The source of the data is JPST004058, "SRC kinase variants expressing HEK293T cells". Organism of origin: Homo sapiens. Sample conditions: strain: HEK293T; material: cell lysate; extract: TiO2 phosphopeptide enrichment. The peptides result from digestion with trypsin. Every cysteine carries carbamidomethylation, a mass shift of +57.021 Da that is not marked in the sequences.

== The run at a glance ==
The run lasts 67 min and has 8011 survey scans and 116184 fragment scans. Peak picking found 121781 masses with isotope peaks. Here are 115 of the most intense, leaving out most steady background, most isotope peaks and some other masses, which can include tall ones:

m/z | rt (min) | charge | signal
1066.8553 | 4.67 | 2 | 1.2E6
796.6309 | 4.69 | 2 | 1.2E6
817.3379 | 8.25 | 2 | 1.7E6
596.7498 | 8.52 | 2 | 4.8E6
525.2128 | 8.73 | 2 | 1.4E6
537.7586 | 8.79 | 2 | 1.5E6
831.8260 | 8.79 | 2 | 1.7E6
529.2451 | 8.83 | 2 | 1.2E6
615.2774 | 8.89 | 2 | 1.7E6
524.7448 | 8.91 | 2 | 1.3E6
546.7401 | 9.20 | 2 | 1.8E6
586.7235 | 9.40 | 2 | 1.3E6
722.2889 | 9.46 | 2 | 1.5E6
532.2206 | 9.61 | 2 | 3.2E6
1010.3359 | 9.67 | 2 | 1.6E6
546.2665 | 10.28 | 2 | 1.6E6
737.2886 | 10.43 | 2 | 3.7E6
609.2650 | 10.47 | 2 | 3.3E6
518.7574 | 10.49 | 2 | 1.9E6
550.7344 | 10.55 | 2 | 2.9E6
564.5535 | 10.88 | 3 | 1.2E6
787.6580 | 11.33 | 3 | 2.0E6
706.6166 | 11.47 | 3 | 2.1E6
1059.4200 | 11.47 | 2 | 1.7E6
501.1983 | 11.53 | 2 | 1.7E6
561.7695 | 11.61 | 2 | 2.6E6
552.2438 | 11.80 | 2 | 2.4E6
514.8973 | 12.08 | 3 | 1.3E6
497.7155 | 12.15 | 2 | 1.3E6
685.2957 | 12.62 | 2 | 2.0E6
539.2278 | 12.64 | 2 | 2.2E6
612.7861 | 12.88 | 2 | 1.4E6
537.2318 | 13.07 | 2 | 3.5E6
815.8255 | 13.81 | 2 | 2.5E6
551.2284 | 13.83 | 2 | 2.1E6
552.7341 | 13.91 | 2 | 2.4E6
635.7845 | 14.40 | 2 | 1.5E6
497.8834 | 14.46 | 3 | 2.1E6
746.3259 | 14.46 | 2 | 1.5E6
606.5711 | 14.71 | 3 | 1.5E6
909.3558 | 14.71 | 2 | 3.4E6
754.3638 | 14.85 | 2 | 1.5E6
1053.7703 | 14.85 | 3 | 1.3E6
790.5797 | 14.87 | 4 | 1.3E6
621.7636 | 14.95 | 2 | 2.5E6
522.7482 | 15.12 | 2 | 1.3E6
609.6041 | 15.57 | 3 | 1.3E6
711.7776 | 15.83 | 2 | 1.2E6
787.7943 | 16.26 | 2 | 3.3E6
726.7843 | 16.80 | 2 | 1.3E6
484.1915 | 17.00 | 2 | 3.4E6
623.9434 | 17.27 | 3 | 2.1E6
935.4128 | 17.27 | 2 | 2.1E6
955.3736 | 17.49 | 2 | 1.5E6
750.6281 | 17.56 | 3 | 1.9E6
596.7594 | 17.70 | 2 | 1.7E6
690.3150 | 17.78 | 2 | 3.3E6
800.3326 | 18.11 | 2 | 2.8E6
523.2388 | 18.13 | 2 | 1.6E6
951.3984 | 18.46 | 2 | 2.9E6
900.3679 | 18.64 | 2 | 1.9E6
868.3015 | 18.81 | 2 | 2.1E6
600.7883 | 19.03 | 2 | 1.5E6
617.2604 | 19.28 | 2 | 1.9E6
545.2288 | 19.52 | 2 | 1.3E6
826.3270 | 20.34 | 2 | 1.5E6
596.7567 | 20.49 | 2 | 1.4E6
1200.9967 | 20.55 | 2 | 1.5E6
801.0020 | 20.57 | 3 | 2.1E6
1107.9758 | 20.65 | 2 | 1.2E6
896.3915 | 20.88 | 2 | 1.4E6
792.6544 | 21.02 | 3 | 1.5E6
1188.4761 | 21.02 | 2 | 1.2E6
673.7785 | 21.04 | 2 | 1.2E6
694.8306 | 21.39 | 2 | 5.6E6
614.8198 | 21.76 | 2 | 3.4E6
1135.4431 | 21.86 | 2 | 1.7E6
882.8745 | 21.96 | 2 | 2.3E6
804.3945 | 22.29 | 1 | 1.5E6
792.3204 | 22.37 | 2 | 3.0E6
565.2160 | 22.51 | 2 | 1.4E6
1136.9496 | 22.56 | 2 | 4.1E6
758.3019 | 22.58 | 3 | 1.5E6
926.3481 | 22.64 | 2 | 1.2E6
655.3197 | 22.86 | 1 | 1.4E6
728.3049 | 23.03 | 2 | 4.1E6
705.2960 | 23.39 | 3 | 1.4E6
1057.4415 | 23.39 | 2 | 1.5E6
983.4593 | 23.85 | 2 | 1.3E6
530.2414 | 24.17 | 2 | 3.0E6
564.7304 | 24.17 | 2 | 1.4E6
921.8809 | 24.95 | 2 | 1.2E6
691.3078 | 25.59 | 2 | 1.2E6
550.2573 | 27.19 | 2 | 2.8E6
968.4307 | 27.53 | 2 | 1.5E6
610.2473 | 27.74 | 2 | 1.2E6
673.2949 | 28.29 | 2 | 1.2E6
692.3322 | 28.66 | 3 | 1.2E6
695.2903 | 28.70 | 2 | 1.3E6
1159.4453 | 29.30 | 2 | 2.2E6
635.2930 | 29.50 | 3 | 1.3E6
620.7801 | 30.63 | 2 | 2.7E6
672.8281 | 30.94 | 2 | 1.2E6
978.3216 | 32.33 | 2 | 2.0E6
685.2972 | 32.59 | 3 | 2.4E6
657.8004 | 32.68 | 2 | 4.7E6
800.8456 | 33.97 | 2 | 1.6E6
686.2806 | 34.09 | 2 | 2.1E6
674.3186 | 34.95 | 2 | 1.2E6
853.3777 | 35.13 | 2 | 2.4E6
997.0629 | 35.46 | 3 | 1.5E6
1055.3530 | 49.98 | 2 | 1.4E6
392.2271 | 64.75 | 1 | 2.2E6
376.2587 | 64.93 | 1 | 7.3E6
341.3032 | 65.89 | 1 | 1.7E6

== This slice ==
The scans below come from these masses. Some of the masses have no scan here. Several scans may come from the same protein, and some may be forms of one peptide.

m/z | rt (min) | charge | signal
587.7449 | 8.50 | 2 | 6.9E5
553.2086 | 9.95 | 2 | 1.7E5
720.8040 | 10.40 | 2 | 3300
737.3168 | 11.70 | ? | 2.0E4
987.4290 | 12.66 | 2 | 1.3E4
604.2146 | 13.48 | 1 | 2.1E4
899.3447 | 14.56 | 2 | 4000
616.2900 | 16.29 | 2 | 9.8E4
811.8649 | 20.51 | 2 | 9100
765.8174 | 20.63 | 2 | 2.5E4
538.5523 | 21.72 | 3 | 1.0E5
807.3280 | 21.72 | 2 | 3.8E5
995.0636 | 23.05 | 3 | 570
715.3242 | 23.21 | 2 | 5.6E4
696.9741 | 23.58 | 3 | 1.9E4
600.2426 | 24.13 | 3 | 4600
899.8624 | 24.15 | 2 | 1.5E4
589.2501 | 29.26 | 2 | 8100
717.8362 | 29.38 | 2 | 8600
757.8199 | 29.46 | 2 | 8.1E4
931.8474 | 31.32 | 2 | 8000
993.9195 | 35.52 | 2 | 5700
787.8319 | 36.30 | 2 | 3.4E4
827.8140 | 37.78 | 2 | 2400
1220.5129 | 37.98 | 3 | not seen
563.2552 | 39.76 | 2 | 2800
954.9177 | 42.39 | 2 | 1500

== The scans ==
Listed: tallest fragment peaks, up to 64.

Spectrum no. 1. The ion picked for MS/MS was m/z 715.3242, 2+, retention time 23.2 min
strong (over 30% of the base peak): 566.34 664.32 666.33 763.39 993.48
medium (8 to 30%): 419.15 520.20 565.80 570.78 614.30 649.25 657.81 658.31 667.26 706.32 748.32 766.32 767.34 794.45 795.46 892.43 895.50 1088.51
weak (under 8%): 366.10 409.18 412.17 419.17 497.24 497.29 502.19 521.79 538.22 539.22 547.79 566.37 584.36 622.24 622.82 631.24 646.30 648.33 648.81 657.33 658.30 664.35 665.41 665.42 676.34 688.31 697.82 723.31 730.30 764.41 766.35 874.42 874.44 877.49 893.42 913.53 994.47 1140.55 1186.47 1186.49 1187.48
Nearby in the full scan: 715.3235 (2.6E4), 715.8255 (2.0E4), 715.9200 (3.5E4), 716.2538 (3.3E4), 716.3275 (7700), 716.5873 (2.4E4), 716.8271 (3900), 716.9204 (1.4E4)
Assignment: DSSFTEVPRS(ph)PK [99%]
From: Supervillin (SVIL, O95425)
Peak annotations: 419.15 -> b4-H2O | 497.24 -> y8++ | 520.20 -> b5-H2O | 521.79 -> y9-H3PO4++ | 538.22 -> b5 | 566.34 -> y5-H3PO4 | 570.78 -> y9++ | 614.30 -> y10++ | 646.30 -> y5-H2O | 648.81 -> y11-H2O++ | 649.25 -> b6-H2O | 657.81 -> y11++ | 658.31 -> y11++ M+1 | 664.32 -> y5 | 665.41 -> y6-H3PO4 | 666.33 -> parent-H3PO4++ | 667.26 -> b6 | 706.32 -> parent-H2O++ | 748.32 -> b7-H2O | 763.39 -> y6 | 766.32 -> b7 | 794.45 -> y7-H3PO4 | 874.42 -> y7-H2O | 892.43 -> y7 | 895.50 -> y8-H3PO4 | 993.48 -> y8 | 1088.51 -> b10-H3PO4 | 1140.55 -> y9 | 1186.49 -> b10

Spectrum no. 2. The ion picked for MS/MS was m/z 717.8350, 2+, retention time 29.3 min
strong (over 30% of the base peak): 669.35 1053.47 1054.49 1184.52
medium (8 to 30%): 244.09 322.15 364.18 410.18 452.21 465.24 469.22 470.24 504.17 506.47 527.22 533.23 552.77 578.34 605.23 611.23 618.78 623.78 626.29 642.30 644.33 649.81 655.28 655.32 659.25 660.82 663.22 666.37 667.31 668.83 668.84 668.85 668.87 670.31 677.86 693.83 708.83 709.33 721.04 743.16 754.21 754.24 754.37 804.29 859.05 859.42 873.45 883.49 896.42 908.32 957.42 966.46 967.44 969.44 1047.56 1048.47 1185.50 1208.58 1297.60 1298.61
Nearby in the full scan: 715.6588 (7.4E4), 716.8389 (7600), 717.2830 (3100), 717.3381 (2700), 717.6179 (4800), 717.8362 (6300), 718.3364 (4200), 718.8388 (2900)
Assignment: HIMGQNVADYMR [99%]
From: Large ribosomal subunit protein uL18 (RPL5, P46777)
Peak annotations: 364.18 -> b3-H2O | 469.22 -> y3 | 655.28 -> y5 | 708.83 -> parent-H2O++ | 709.33 -> parent-NH3++ | 754.37 -> y6 | 966.46 -> b9 | 1053.47 -> y9 | 1184.52 -> y10 | 1297.60 -> y11 | 1298.61 -> y11 M+1

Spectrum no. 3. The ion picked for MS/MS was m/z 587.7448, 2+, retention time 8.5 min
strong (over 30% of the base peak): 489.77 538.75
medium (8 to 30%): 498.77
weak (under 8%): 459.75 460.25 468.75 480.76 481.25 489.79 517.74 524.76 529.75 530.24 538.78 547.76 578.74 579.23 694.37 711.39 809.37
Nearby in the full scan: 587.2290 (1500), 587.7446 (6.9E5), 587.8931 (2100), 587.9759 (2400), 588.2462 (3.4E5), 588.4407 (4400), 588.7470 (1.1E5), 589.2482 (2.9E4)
Assignment: (pyro)-QRS(ph)IS(ph)ERR [90%]
From: Regulating synaptic membrane exocytosis protein 2 (RIMS2, Q9UQ26)
Peak annotations: 460.25 -> y3 | 538.75 -> parent-H3PO4++ | 578.74 -> parent-H2O++ | 579.23 -> parent-NH3++ | 809.37 -> y6-H3PO4

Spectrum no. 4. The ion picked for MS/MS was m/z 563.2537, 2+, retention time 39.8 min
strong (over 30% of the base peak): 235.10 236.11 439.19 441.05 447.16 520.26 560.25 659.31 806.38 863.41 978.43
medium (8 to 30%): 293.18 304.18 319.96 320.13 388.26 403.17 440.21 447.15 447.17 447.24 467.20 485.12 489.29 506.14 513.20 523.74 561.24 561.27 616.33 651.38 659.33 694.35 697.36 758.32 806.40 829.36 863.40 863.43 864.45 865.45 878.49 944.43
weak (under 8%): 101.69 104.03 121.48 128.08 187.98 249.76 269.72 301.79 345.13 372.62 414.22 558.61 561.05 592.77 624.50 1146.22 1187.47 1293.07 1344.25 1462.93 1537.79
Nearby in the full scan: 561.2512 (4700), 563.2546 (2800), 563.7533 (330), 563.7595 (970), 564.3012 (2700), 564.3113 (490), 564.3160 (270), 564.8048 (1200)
Assignment: FDGFVLY(ph)GK [99%]
From: Zinc finger homeobox protein 3 (ZFHX3, Q15911)
Peak annotations: 320.13 -> b3 | 439.19 -> a4 | 447.16 -> y3 | 467.20 -> b4 | 560.25 -> y4 | 659.31 -> y5 | 806.38 -> y6 | 863.41 -> y7 | 978.43 -> y8

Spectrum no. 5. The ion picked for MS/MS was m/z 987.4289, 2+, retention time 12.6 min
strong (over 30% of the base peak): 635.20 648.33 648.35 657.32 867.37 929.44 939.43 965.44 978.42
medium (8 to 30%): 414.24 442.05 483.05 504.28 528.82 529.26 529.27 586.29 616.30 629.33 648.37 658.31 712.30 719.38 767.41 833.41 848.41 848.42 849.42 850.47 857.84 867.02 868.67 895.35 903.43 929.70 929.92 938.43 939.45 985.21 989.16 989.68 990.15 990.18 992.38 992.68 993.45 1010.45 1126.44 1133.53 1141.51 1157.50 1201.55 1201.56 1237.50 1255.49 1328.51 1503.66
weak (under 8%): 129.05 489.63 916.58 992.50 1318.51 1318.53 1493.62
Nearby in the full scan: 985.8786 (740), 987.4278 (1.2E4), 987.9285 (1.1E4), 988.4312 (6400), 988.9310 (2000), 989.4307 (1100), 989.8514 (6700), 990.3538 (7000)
Assignment: LEQASGASS(ph)SQEAGSSQAAK [40%]; alternatively LEQASGAS(ph)SSQEAGSSQAAK [25%]; alternatively LEQASGASSS(ph)QEAGSSQAAK [20%]
Localization is not certain.
From: tRNA-splicing endonuclease subunit Sen34 (TSEN34, Q9BSV6)
Peak annotations under the best match: 504.28 -> y5 | 529.26 -> b5 | 586.29 -> b6 | 629.33 -> a7 | 648.33 -> y7 | 657.32 -> b7 | 719.38 -> y8 | 848.41 -> y9 | 857.84 -> y18-NH3++ | 938.43 -> parent-H3PO4++ | 978.42 -> parent-H2O++ | 1126.44 -> b11 | 1157.50 -> b12-H3PO4 | 1255.49 -> b12

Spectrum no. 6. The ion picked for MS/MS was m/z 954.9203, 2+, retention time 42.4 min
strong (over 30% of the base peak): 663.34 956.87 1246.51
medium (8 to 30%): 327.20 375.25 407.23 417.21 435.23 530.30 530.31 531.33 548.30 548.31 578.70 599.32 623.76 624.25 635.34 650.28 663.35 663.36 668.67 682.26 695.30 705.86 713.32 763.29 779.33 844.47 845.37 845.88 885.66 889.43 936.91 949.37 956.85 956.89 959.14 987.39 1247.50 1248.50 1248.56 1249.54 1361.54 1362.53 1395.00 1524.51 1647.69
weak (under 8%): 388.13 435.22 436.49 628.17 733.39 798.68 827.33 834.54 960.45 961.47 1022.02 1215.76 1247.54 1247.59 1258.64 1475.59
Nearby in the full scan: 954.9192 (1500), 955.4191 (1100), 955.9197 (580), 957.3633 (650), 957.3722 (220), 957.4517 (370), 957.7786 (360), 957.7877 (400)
Assignment: YGLTLDPEADSEY(ph)LSR [75%]; alternatively YGLTLDPEADSEYLS(ph)R [5%]; alternatively YGLTLDPEADS(ph)EYLSR [5%]
Localization is not certain.
From: Supervillin (SVIL, O95425)
Peak annotations under the best match: 417.21 -> b4-H2O | 435.23 -> b4 | 530.30 -> b5-H2O | 548.30 -> b5 | 623.76 -> y10++ | 663.34 -> b6 | 779.33 -> y13-H2O++ | 889.43 -> b8 | 949.37 -> y7 | 1246.51 -> y10 | 1361.54 -> y11 | 1647.69 -> b14

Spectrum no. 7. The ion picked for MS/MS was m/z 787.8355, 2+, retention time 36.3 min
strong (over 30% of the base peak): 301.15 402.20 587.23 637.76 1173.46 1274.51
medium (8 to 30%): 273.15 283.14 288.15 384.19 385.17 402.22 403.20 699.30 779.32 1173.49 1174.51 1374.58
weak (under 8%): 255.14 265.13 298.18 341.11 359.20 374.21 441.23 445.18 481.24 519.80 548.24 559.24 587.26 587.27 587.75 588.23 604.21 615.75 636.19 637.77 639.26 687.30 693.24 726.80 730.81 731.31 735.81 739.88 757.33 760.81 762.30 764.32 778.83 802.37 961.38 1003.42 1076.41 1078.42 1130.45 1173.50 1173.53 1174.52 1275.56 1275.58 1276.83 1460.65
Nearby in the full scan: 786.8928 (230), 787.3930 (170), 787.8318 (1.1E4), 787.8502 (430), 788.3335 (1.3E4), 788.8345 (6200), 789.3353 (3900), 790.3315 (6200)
Assignment: NSVTPDMMEEMYK [99%]
From: Large ribosomal subunit protein uL18 (RPL5, P46777)
Peak annotations: 273.15 -> a3 | 283.14 -> b3-H2O | 298.18 -> int VTP | 301.15 -> b3 | 374.21 -> a4 | 384.19 -> b4-H2O | 385.17 -> b4-NH3 | 402.20 -> b4 | 481.24 -> b5-H2O | 587.23 -> y9++ | 604.21 -> int PDMME | 637.76 -> y10++ | 687.30 -> y11++ | 699.30 -> y5 | 730.81 -> y12++ | 731.31 -> y12++ M+1 | 778.83 -> parent-H2O++ | 779.32 -> parent-NH3++ | 961.38 -> y7 | 1076.41 -> y8 | 1173.46 -> y9 | 1274.51 -> y10

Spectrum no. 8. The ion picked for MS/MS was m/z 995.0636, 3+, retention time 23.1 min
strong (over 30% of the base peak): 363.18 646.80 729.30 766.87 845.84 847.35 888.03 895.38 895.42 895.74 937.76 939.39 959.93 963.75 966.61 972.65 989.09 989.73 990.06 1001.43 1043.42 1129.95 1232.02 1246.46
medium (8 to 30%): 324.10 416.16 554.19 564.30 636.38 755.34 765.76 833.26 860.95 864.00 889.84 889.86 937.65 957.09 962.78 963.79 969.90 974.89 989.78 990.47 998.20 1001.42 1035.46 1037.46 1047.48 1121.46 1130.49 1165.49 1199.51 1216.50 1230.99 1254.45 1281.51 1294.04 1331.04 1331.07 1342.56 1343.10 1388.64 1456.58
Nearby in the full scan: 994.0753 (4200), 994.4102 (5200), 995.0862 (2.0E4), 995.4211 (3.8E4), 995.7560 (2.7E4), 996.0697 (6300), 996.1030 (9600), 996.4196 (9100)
Assignment: YCTETSGVHGDSPY(ph)GSGTMDTHSLESK [65%]; alternatively YCTETSGVHGDS(ph)PYGSGTMDTHSLESK [15%]
Localization is not certain.
From: Supervillin (SVIL, O95425), if the peptide is right
Peak annotations under the best match: 324.10 -> b2 | 363.18 -> y3 | 554.19 -> b4 | 646.80 -> y12++ | 889.84 -> b16++ | 974.89 -> y18++ | 1043.42 -> y19++ | 1047.48 -> y9 | 1121.46 -> y21++ | 1254.45 -> b23++

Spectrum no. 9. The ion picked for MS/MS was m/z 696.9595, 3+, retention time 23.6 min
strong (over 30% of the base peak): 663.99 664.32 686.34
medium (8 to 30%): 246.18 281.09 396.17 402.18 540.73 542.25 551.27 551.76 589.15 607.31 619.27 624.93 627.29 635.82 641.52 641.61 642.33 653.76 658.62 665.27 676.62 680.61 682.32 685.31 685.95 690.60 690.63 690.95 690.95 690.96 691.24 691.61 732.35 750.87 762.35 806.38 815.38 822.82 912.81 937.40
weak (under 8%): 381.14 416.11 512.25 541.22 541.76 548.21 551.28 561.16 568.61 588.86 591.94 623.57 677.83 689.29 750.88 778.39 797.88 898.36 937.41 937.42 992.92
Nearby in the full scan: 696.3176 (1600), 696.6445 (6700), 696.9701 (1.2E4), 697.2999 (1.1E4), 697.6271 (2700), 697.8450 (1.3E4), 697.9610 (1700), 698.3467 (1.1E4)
Assignment: DTY(ph)EETGLQGHPSQFSGR [85%]
From: Ribonuclease P protein subunit p40 (RPP40, O75818)
Peak annotations: 541.76 -> y10-H2O++ | 542.25 -> y10-NH3++ | 561.16 -> a4 | 589.15 -> b4 | 607.31 -> y11++ | 624.93 -> y16+++ | 635.82 -> y12++ | 658.62 -> y17+++ | 677.83 -> y13-NH3++ | 686.34 -> y13++ | 690.95 -> parent-H2O+++ | 750.87 -> y14++ | 778.39 -> y7 | 806.38 -> y15-H2O++ | 815.38 -> y15++

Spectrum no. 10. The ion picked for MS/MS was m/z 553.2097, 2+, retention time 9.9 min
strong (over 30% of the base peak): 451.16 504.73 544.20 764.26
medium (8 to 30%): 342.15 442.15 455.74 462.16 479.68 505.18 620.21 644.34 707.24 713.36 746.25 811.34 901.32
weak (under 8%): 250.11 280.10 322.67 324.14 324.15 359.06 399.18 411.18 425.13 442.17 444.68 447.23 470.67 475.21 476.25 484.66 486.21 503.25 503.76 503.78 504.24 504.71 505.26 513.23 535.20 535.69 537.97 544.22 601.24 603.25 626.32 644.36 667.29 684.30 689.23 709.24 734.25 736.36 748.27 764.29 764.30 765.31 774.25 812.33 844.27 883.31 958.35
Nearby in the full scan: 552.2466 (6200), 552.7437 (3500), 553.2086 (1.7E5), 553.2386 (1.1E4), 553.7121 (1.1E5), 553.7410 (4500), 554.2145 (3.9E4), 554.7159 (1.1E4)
Assignment: FGHGSDY(ph)SR [99%]
From: SAFB-like transcription modulator (SLTM, Q9NWH9)
Peak annotations: 324.14 -> b3-H2O | 342.15 -> b3 | 359.06 -> int DY(ph) | 399.18 -> b4 | 442.15 -> y7-H2O++ | 451.16 -> y7++ | 470.67 -> y8-H2O++ | 479.68 -> y8++ | 486.21 -> b5 | 505.18 -> y3 | 544.20 -> parent-H2O++ | 601.24 -> b6 | 620.21 -> y4 | 689.23 -> y5-H2O | 707.24 -> y5 | 746.25 -> y6-H2O | 764.26 -> y6 | 844.27 -> b7 | 883.31 -> y7-H2O | 901.32 -> y7 | 958.35 -> y8

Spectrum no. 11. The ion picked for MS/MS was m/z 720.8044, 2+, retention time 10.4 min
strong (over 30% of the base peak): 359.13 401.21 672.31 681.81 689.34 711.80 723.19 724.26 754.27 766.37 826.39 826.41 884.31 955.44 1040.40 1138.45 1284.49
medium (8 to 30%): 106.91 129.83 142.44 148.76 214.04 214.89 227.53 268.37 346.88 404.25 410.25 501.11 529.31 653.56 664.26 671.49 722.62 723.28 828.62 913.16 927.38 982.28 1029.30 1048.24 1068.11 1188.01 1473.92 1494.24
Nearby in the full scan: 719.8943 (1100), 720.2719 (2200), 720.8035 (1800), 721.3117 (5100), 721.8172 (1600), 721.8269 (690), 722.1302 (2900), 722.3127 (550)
Assignment: LY(ph)EEHCKPER [99%]
From: T-box transcription factor TBX2 (TBX2, Q13207)
Peak annotations: 401.21 -> y3 | 529.31 -> y4 | 664.26 -> y9++ | 672.31 -> y5-NH3 | 689.34 -> y5 | 711.80 -> parent-H2O++ | 826.39 -> y6 | 955.44 -> y7 | 1040.40 -> b7

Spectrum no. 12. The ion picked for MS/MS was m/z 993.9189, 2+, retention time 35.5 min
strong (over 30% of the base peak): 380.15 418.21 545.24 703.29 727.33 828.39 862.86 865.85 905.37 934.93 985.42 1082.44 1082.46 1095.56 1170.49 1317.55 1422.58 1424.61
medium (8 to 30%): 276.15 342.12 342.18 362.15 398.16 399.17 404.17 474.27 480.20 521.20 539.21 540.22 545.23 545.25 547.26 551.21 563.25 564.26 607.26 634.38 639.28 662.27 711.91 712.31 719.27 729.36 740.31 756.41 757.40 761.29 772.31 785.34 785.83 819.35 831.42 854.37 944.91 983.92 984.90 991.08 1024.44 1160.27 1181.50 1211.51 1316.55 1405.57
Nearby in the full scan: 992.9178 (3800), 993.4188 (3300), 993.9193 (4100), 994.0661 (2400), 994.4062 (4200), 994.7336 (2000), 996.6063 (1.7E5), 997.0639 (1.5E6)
Assignment: DFSASYFSGEQEVTPS(ph)R [55%]; alternatively DFSASYFSGEQEVT(ph)PSR [35%]
Localization is not certain.
From: Centromere protein F (CENPF, P49454)
Peak annotations under the best match: 342.12 -> y2 | 540.22 -> y4 | 639.28 -> y5 | 740.31 -> y12++ | 819.35 -> y14++ | 862.86 -> y15++ | 905.37 -> b8 | 944.91 -> parent-H3PO4++ | 984.90 -> parent-H2O++ | 1082.46 -> y9 | 1316.55 -> y11 | 1317.55 -> y11 M+1

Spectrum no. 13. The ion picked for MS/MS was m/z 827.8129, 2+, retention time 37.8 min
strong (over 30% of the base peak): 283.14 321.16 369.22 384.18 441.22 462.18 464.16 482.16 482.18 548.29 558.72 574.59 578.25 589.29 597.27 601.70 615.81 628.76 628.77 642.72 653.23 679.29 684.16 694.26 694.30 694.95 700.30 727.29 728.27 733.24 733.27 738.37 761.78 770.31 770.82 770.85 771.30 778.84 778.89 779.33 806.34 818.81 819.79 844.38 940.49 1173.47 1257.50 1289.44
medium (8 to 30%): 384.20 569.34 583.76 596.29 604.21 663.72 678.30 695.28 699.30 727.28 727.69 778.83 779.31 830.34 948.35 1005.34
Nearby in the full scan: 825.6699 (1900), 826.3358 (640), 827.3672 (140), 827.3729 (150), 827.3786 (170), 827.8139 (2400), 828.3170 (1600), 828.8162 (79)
Relative to scan 7, this peptide measures about 79.95 Da heavier. Shared peaks include that scan's y5 and y9. Moved by the same mass, divided by the ion's charge: that scan's b4 to 482.16, y11++ to 727.28.
Assignment: NSVT(ph)PDMMEEMYK [95%]
From: Large ribosomal subunit protein uL18 (RPL5, P46777)
Peak annotations: 283.14 -> b3-H2O | 384.18 -> b4-H3PO4 | 441.22 -> y3 | 464.16 -> b4-H2O | 482.16 -> b4 | 628.76 -> y10-H3PO4++ | 678.30 -> y11-H3PO4++ | 699.30 -> y5 | 727.28 -> y11++ | 778.83 -> parent-H3PO4++ | 818.81 -> parent-H2O++ | 830.34 -> y6 | 1173.47 -> y9

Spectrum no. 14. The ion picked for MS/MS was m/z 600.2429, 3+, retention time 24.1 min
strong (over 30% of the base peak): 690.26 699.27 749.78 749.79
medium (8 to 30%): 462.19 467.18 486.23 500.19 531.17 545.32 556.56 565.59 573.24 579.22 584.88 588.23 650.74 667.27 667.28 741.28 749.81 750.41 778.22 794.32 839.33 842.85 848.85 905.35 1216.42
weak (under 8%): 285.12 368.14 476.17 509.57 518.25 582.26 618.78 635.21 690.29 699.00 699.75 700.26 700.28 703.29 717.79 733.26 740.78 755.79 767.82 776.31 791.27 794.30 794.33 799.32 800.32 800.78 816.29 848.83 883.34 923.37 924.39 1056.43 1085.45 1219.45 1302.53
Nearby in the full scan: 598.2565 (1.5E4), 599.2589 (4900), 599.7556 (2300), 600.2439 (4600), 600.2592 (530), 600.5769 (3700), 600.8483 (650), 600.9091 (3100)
Against scan 7, this peptide measures about 224.05 Da heavier. Shifted by that mass, divided by the ion's charge: scan 7's y9++ to 699.27 (y10++ here), y10++ to 749.79 (y11++ here), y11++ to 799.32 (y12++ here), y12++ to 842.85 (y13++ here).
Assignment: NSVTPDMMEEM(ox)Y(ph)KK [99%]
From: Large ribosomal subunit protein uL18 (RPL5, P46777)
Peak annotations: 462.19 -> y6++ | 518.25 -> y3 | 650.74 -> y9++ | 667.27 -> y10-CH4SO++ | 690.26 -> y10-H2O++ | 699.27 -> y10++ | 733.26 -> int PDMMEE | 740.78 -> y11-H2O++ | 741.28 -> y11-NH3++ | 749.79 -> y11++ | 776.31 -> y5-H2O | 794.32 -> y5 | 799.32 -> y12++ | 842.85 -> y13++ | 905.35 -> y6-H2O | 923.37 -> y6

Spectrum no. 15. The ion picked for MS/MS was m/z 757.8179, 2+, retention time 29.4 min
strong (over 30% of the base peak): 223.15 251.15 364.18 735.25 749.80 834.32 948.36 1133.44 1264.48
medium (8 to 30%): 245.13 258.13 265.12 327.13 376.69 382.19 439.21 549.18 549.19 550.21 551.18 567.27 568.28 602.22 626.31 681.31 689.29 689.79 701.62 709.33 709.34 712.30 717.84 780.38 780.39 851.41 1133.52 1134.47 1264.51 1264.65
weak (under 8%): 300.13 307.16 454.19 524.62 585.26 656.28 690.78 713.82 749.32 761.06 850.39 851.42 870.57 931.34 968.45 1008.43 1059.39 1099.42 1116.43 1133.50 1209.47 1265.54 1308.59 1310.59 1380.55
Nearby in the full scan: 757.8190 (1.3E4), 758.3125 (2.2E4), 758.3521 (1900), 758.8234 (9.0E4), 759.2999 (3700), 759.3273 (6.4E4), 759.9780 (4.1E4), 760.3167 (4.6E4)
Against scan 2, this peptide measures about 79.97 Da heavier. Shifted by that mass: scan 2's y3 to 549.18, y5 to 735.25, y6 to 834.32, y9 to 1133.44, y10 to 1264.48.
Assignment: HIMGQNVADY(ph)MR [99%]
From: Large ribosomal subunit protein uL18 (RPL5, P46777)
Peak annotations: 223.15 -> a2 | 251.15 -> b2 | 300.13 -> int GQN | 364.18 -> b3-H2O | 382.19 -> b3 | 439.21 -> b4 | 549.18 -> y3 | 567.27 -> b5 | 681.31 -> b6 | 689.29 -> y11++ | 689.79 -> y11++ M+1 | 735.25 -> y5 | 780.38 -> b7 | 834.32 -> y6 | 851.42 -> b8 | 931.34 -> y7-NH3 | 948.36 -> y7 | 1059.39 -> y8-NH3 | 1116.43 -> y9-NH3 | 1133.44 -> y9 | 1209.47 -> b10 | 1264.48 -> y10

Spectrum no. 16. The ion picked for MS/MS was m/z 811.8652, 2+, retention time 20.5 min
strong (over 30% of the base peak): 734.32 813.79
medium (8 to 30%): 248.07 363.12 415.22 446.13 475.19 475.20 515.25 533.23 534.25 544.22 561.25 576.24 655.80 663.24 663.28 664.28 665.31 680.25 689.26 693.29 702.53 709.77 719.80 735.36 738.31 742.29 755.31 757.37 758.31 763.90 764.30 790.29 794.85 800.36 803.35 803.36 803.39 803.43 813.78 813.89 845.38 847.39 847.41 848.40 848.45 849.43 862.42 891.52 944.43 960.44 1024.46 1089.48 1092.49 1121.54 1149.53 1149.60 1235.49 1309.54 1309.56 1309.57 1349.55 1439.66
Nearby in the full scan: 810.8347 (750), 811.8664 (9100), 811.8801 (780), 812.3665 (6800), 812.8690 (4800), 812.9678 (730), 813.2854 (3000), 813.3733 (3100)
Assignment: IAECSSQLAEEEEK [99%]
From: Myosin-10 (MYH10, P35580)
Peak annotations: 534.25 -> y4 | 663.28 -> y5 | 719.80 -> y12++ | 734.32 -> y6 | 755.31 -> y13++ | 758.31 -> b7-H2O | 803.35 -> parent-NH3++ | 847.41 -> y7 | 960.44 -> b9 | 1089.48 -> b10 | 1149.53 -> y10 | 1309.56 -> y11

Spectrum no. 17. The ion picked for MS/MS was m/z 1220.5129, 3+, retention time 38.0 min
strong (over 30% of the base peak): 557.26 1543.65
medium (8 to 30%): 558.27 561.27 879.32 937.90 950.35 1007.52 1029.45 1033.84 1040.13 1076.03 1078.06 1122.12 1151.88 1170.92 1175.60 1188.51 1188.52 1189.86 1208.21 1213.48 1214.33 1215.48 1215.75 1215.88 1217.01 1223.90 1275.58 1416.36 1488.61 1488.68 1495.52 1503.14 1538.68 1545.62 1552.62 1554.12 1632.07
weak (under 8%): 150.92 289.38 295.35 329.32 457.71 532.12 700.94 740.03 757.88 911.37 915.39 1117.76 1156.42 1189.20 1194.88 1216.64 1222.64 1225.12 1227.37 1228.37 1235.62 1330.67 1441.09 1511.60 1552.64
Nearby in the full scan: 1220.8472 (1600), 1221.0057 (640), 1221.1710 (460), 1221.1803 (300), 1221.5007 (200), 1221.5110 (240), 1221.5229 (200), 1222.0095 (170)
Assignment: QLHLEGAS(ph)LELSDDDTESKTS(ph)DVNETQPPQSE [10%]; alternatively QLHLEGASLELS(ph)DDDTESKTS(ph)DVNETQPPQSE [5%]; alternatively QLHLEGASLELSDDDTES(ph)KTS(ph)DVNETQPPQSE [5%]; alternatively QLHLEGAS(ph)LELSDDDTES(ph)KTSDVNETQPPQSE [5%]
Localization is not certain.
From: Myosin-10 (MYH10, P35580), if the peptide is right
Peak annotations under the best match: 557.26 -> y5 | 915.39 -> y8 | 1029.45 -> y9 | 1503.14 -> b27-H3PO4++ | 1511.60 -> y13 | 1543.65 -> b27-NH3++

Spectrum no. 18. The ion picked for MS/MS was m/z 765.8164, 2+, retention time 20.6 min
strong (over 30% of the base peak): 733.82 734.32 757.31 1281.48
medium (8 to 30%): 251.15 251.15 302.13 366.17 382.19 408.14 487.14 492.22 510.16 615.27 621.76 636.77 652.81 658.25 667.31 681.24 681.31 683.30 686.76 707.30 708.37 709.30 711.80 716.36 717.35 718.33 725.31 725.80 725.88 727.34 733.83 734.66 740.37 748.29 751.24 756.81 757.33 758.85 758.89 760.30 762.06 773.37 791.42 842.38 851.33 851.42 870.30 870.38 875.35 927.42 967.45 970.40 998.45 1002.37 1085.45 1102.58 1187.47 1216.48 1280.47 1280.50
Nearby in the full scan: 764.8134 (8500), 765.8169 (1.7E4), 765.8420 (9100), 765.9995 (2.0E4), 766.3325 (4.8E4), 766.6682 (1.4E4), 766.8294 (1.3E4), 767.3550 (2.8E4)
Compared with scan 15, this peptide measures about 16.00 Da heavier. Shared peaks include scan 15's b2, b3, b6 and b8. Shifted by that mass: that scan's y5 to 751.24, y10 to 1280.47.
Assignment: HIMGQNVADY(ph)M(ox)R [90%]
From: Large ribosomal subunit protein uL18 (RPL5, P46777)
Peak annotations: 251.15 -> b2 | 382.19 -> b3 | 681.31 -> b6 | 733.82 -> parent-CH4SO++ | 751.24 -> y5 | 756.81 -> parent-H2O++ | 757.31 -> parent-NH3++ | 851.42 -> b8 | 1216.48 -> y10-CH4SO | 1280.47 -> y10 | 1281.48 -> y10 M+1

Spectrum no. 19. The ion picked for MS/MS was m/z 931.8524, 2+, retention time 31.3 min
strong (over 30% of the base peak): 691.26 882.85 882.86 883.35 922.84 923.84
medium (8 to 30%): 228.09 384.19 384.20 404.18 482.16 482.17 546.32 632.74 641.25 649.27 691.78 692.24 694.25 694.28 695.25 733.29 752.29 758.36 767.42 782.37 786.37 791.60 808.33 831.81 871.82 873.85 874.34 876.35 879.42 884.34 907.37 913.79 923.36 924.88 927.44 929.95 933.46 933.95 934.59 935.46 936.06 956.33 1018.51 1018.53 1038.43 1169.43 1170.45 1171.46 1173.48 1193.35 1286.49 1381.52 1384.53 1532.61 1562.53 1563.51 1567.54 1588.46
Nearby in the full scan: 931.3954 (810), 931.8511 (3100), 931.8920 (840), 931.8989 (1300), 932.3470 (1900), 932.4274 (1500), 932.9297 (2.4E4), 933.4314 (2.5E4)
Compared with scan 13, this peptide measures about 208.08 Da heavier. The peaks in common include that scan's b4. Moved by the same mass: that scan's y5 to 907.37 (y6 here), y9 to 1381.52 (y10 here).
Assignment: NSVT(ph)PDMMEEMY(ph)KK [75%]; alternatively NS(ph)VTPDMMEEMY(ph)KK [15%]
Localization is not certain.
From: Large ribosomal subunit protein uL18 (RPL5, P46777)
Peak annotations under the best match: 384.19 -> b4-H3PO4 | 482.17 -> b4 | 649.27 -> y4 | 691.26 -> y10++ | 694.25 -> b6 | 882.86 -> parent-H3PO4++ | 907.37 -> y6 | 922.84 -> parent-H2O++ | 956.33 -> b8 | 1169.43 -> y8 | 1381.52 -> y10 | 1562.53 -> y11 | 1588.46 -> b12

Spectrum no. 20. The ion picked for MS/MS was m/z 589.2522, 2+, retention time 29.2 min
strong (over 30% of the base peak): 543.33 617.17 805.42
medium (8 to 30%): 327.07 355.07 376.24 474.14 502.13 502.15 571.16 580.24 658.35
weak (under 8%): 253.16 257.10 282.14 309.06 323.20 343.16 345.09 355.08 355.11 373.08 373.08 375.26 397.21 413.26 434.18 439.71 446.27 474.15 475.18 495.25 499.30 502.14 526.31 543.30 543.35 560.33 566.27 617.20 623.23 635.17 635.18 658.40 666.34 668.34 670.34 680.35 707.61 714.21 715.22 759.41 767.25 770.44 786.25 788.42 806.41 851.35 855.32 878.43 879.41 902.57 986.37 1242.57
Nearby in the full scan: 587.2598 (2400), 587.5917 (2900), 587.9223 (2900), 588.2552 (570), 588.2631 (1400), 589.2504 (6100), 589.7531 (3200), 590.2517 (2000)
Assignment: EY(ph)FDPATVR [99%]
From: Zinc finger homeobox protein 3 (ZFHX3, Q15911)
Peak annotations: 345.09 -> a2 | 355.07 -> b2-H2O | 373.08 -> b2 | 446.27 -> y4 | 502.14 -> b3-H2O | 543.33 -> y5 | 580.24 -> parent-H2O++ | 617.17 -> b4-H2O | 635.18 -> b4 | 658.35 -> y6 | 714.21 -> b5-H2O | 805.42 -> y7

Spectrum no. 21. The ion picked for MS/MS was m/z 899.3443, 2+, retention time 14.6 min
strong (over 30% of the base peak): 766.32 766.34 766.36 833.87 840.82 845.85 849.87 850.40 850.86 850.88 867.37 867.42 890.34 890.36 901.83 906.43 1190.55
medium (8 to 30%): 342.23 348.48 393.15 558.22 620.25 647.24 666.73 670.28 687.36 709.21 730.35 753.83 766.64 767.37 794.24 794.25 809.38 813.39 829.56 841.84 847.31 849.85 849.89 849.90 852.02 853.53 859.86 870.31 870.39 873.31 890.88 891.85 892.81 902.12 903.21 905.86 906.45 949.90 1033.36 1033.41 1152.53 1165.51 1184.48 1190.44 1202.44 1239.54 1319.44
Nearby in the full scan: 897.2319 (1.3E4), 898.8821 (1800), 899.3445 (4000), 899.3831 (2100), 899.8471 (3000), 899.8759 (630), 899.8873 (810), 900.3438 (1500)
Assignment: DGYGS(ph)PHHTPPY(ph)GPR [40%]; alternatively DGY(ph)GSPHHTPPY(ph)GPR [15%]; alternatively DGYGS(ph)PHHT(ph)PPYGPR [15%]; alternatively DGY(ph)GSPHHT(ph)PPYGPR [15%]
Localization is not certain.
From: M-phase-specific PLK1-interacting protein (MPLKIP, Q8TAP9)
Peak annotations under the best match: 766.34 -> y6 | 794.25 -> b7 | 841.84 -> y14++ | 867.37 -> y7 | 890.34 -> parent-H2O++

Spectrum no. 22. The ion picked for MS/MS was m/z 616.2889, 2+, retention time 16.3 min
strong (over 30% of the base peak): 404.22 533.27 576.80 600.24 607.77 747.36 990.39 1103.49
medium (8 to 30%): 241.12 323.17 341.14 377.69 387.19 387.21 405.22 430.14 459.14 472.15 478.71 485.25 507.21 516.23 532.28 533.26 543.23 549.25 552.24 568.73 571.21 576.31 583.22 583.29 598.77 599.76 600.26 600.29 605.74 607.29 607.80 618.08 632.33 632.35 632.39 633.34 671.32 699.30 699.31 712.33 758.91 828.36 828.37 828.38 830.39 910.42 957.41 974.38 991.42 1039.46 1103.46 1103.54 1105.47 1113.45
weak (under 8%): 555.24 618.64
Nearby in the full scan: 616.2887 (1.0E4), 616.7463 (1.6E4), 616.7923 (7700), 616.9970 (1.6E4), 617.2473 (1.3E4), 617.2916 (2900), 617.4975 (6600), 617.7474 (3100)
Assignment: KIY(ph)DVEQTR [99%]
From: Ras GTPase-activating-like protein IQGAP2 (IQGAP2, Q13576)
Peak annotations: 404.22 -> y3 | 472.15 -> int IY(ph)D | 478.71 -> b7++ | 516.23 -> y4-NH3 | 533.27 -> y4 | 552.24 -> y8++ | 571.21 -> int IY(ph)DV | 583.22 -> b4-NH3 | 600.24 -> b4 | 607.29 -> parent-H2O++ | 607.77 -> parent-NH3++ | 632.33 -> y5 | 671.32 -> a5 | 699.31 -> b5 | 747.36 -> y6 | 828.36 -> b6 | 990.39 -> y7 | 1039.46 -> b8-H2O | 1103.49 -> y8

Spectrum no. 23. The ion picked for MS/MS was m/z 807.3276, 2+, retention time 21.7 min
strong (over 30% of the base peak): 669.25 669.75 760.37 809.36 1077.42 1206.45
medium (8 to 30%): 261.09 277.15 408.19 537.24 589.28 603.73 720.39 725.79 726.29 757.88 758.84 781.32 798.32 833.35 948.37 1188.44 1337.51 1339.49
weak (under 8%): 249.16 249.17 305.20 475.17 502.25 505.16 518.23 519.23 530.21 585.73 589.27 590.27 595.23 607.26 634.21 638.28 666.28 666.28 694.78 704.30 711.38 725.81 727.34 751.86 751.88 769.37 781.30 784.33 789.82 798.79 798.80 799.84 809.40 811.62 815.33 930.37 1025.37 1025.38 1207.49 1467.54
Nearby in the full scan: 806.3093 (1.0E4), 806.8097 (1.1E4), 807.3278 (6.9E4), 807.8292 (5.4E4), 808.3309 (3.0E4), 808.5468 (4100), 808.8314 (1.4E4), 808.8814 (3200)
Assignment: YLMEEDEDAY(ph)KK [99%]
From: Large ribosomal subunit protein uL18 (RPL5, P46777)
Peak annotations: 249.16 -> a2 | 261.09 -> int ME | 277.15 -> b2 | 408.19 -> b3 | 505.16 -> int MEED | 518.23 -> y3 | 519.23 -> b4-H2O | 530.21 -> y8-H2O++ | 537.24 -> b4 | 589.28 -> y4 | 603.73 -> y9++ | 638.28 -> a5 | 666.28 -> b5 | 669.25 -> y10++ | 669.75 -> y10++ M+1 | 704.30 -> y5 | 725.79 -> y11++ | 781.30 -> b6 | 798.32 -> parent-H2O++ | 798.80 -> parent-NH3++ | 815.33 -> y6-H2O | 833.35 -> y6 | 930.37 -> y7-H2O | 948.37 -> y7 | 1025.38 -> b8 | 1077.42 -> y8 | 1188.44 -> y9-H2O | 1206.45 -> y9 | 1337.51 -> y10 | 1467.54 -> b11

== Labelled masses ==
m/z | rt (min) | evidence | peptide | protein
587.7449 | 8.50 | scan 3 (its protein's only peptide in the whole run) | (pyro)-QRS(ph)IS(ph)ERR | RIMS2 (rests on one peptide)
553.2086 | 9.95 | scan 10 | FGHGSDY(ph)SR | SLTM
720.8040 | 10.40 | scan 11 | LY(ph)EEHCKPER | TBX2
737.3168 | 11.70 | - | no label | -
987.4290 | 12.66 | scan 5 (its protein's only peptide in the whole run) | LEQASGASS(ph)SQEAGSSQAAK (site uncertain) | TSEN34 (rests on one peptide)
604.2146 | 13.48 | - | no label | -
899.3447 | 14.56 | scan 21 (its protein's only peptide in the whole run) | DGYGS(ph)PHHTPPY(ph)GPR (site uncertain) | MPLKIP (rests on one peptide)
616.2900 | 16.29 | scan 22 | KIY(ph)DVEQTR | IQGAP2
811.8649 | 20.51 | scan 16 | IAECSSQLAEEEEK | MYH10
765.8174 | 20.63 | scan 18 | HIMGQNVADY(ph)M(ox)R | RPL5
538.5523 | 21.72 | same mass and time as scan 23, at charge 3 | YLMEEDEDAY(ph)KK | RPL5
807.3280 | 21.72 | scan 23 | YLMEEDEDAY(ph)KK | RPL5
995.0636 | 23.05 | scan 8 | YCTETSGVHGDSPY(ph)GSGTMDTHSLESK (uncertain) | SVIL, if the peptide is right
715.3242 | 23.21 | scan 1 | DSSFTEVPRS(ph)PK | SVIL
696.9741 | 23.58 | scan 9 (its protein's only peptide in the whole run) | DTY(ph)EETGLQGHPSQFSGR | RPP40 (rests on one peptide)
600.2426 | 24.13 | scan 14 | NSVTPDMMEEM(ox)Y(ph)KK | RPL5
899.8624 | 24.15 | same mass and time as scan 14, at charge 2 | NSVTPDMMEEM(ox)Y(ph)KK | RPL5
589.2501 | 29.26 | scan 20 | EY(ph)FDPATVR | ZFHX3
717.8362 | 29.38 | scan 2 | HIMGQNVADYMR | RPL5
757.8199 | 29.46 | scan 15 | HIMGQNVADY(ph)MR | RPL5
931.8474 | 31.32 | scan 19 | NSVT(ph)PDMMEEMY(ph)KK (site uncertain) | RPL5
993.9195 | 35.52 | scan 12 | DFSASYFSGEQEVTPS(ph)R (site uncertain) | CENPF
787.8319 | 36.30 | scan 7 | NSVTPDMMEEMYK | RPL5
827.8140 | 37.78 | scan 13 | NSVT(ph)PDMMEEMYK | RPL5
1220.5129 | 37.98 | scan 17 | QLHLEGAS(ph)LELSDDDTESKTS(ph)DVNETQPPQSE (only a guess) | MYH10, if the peptide is right
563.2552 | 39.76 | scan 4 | FDGFVLY(ph)GK | ZFHX3
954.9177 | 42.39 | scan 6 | YGLTLDPEADSEY(ph)LSR (site uncertain) | SVIL

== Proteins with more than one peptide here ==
- Scans 1 and 6: 2 peptides of Supervillin (SVIL, O95425). These scans cover residues 120-135 and 236-247 of its 2214 residues. Scan 8 may belong here too.
- Scans 2, 7, 13, 14, 15, 18, 19 and 23: 4 peptides of Large ribosomal subunit protein uL18 (RPL5, P46777). These scans cover residues 198-221 and 229-242 of its 297 residues.
- Scans 4 and 20: 2 peptides of Zinc finger homeobox protein 3 (ZFHX3, Q15911). These scans cover residues 269-277 and 3065-3073 of its 3703 residues.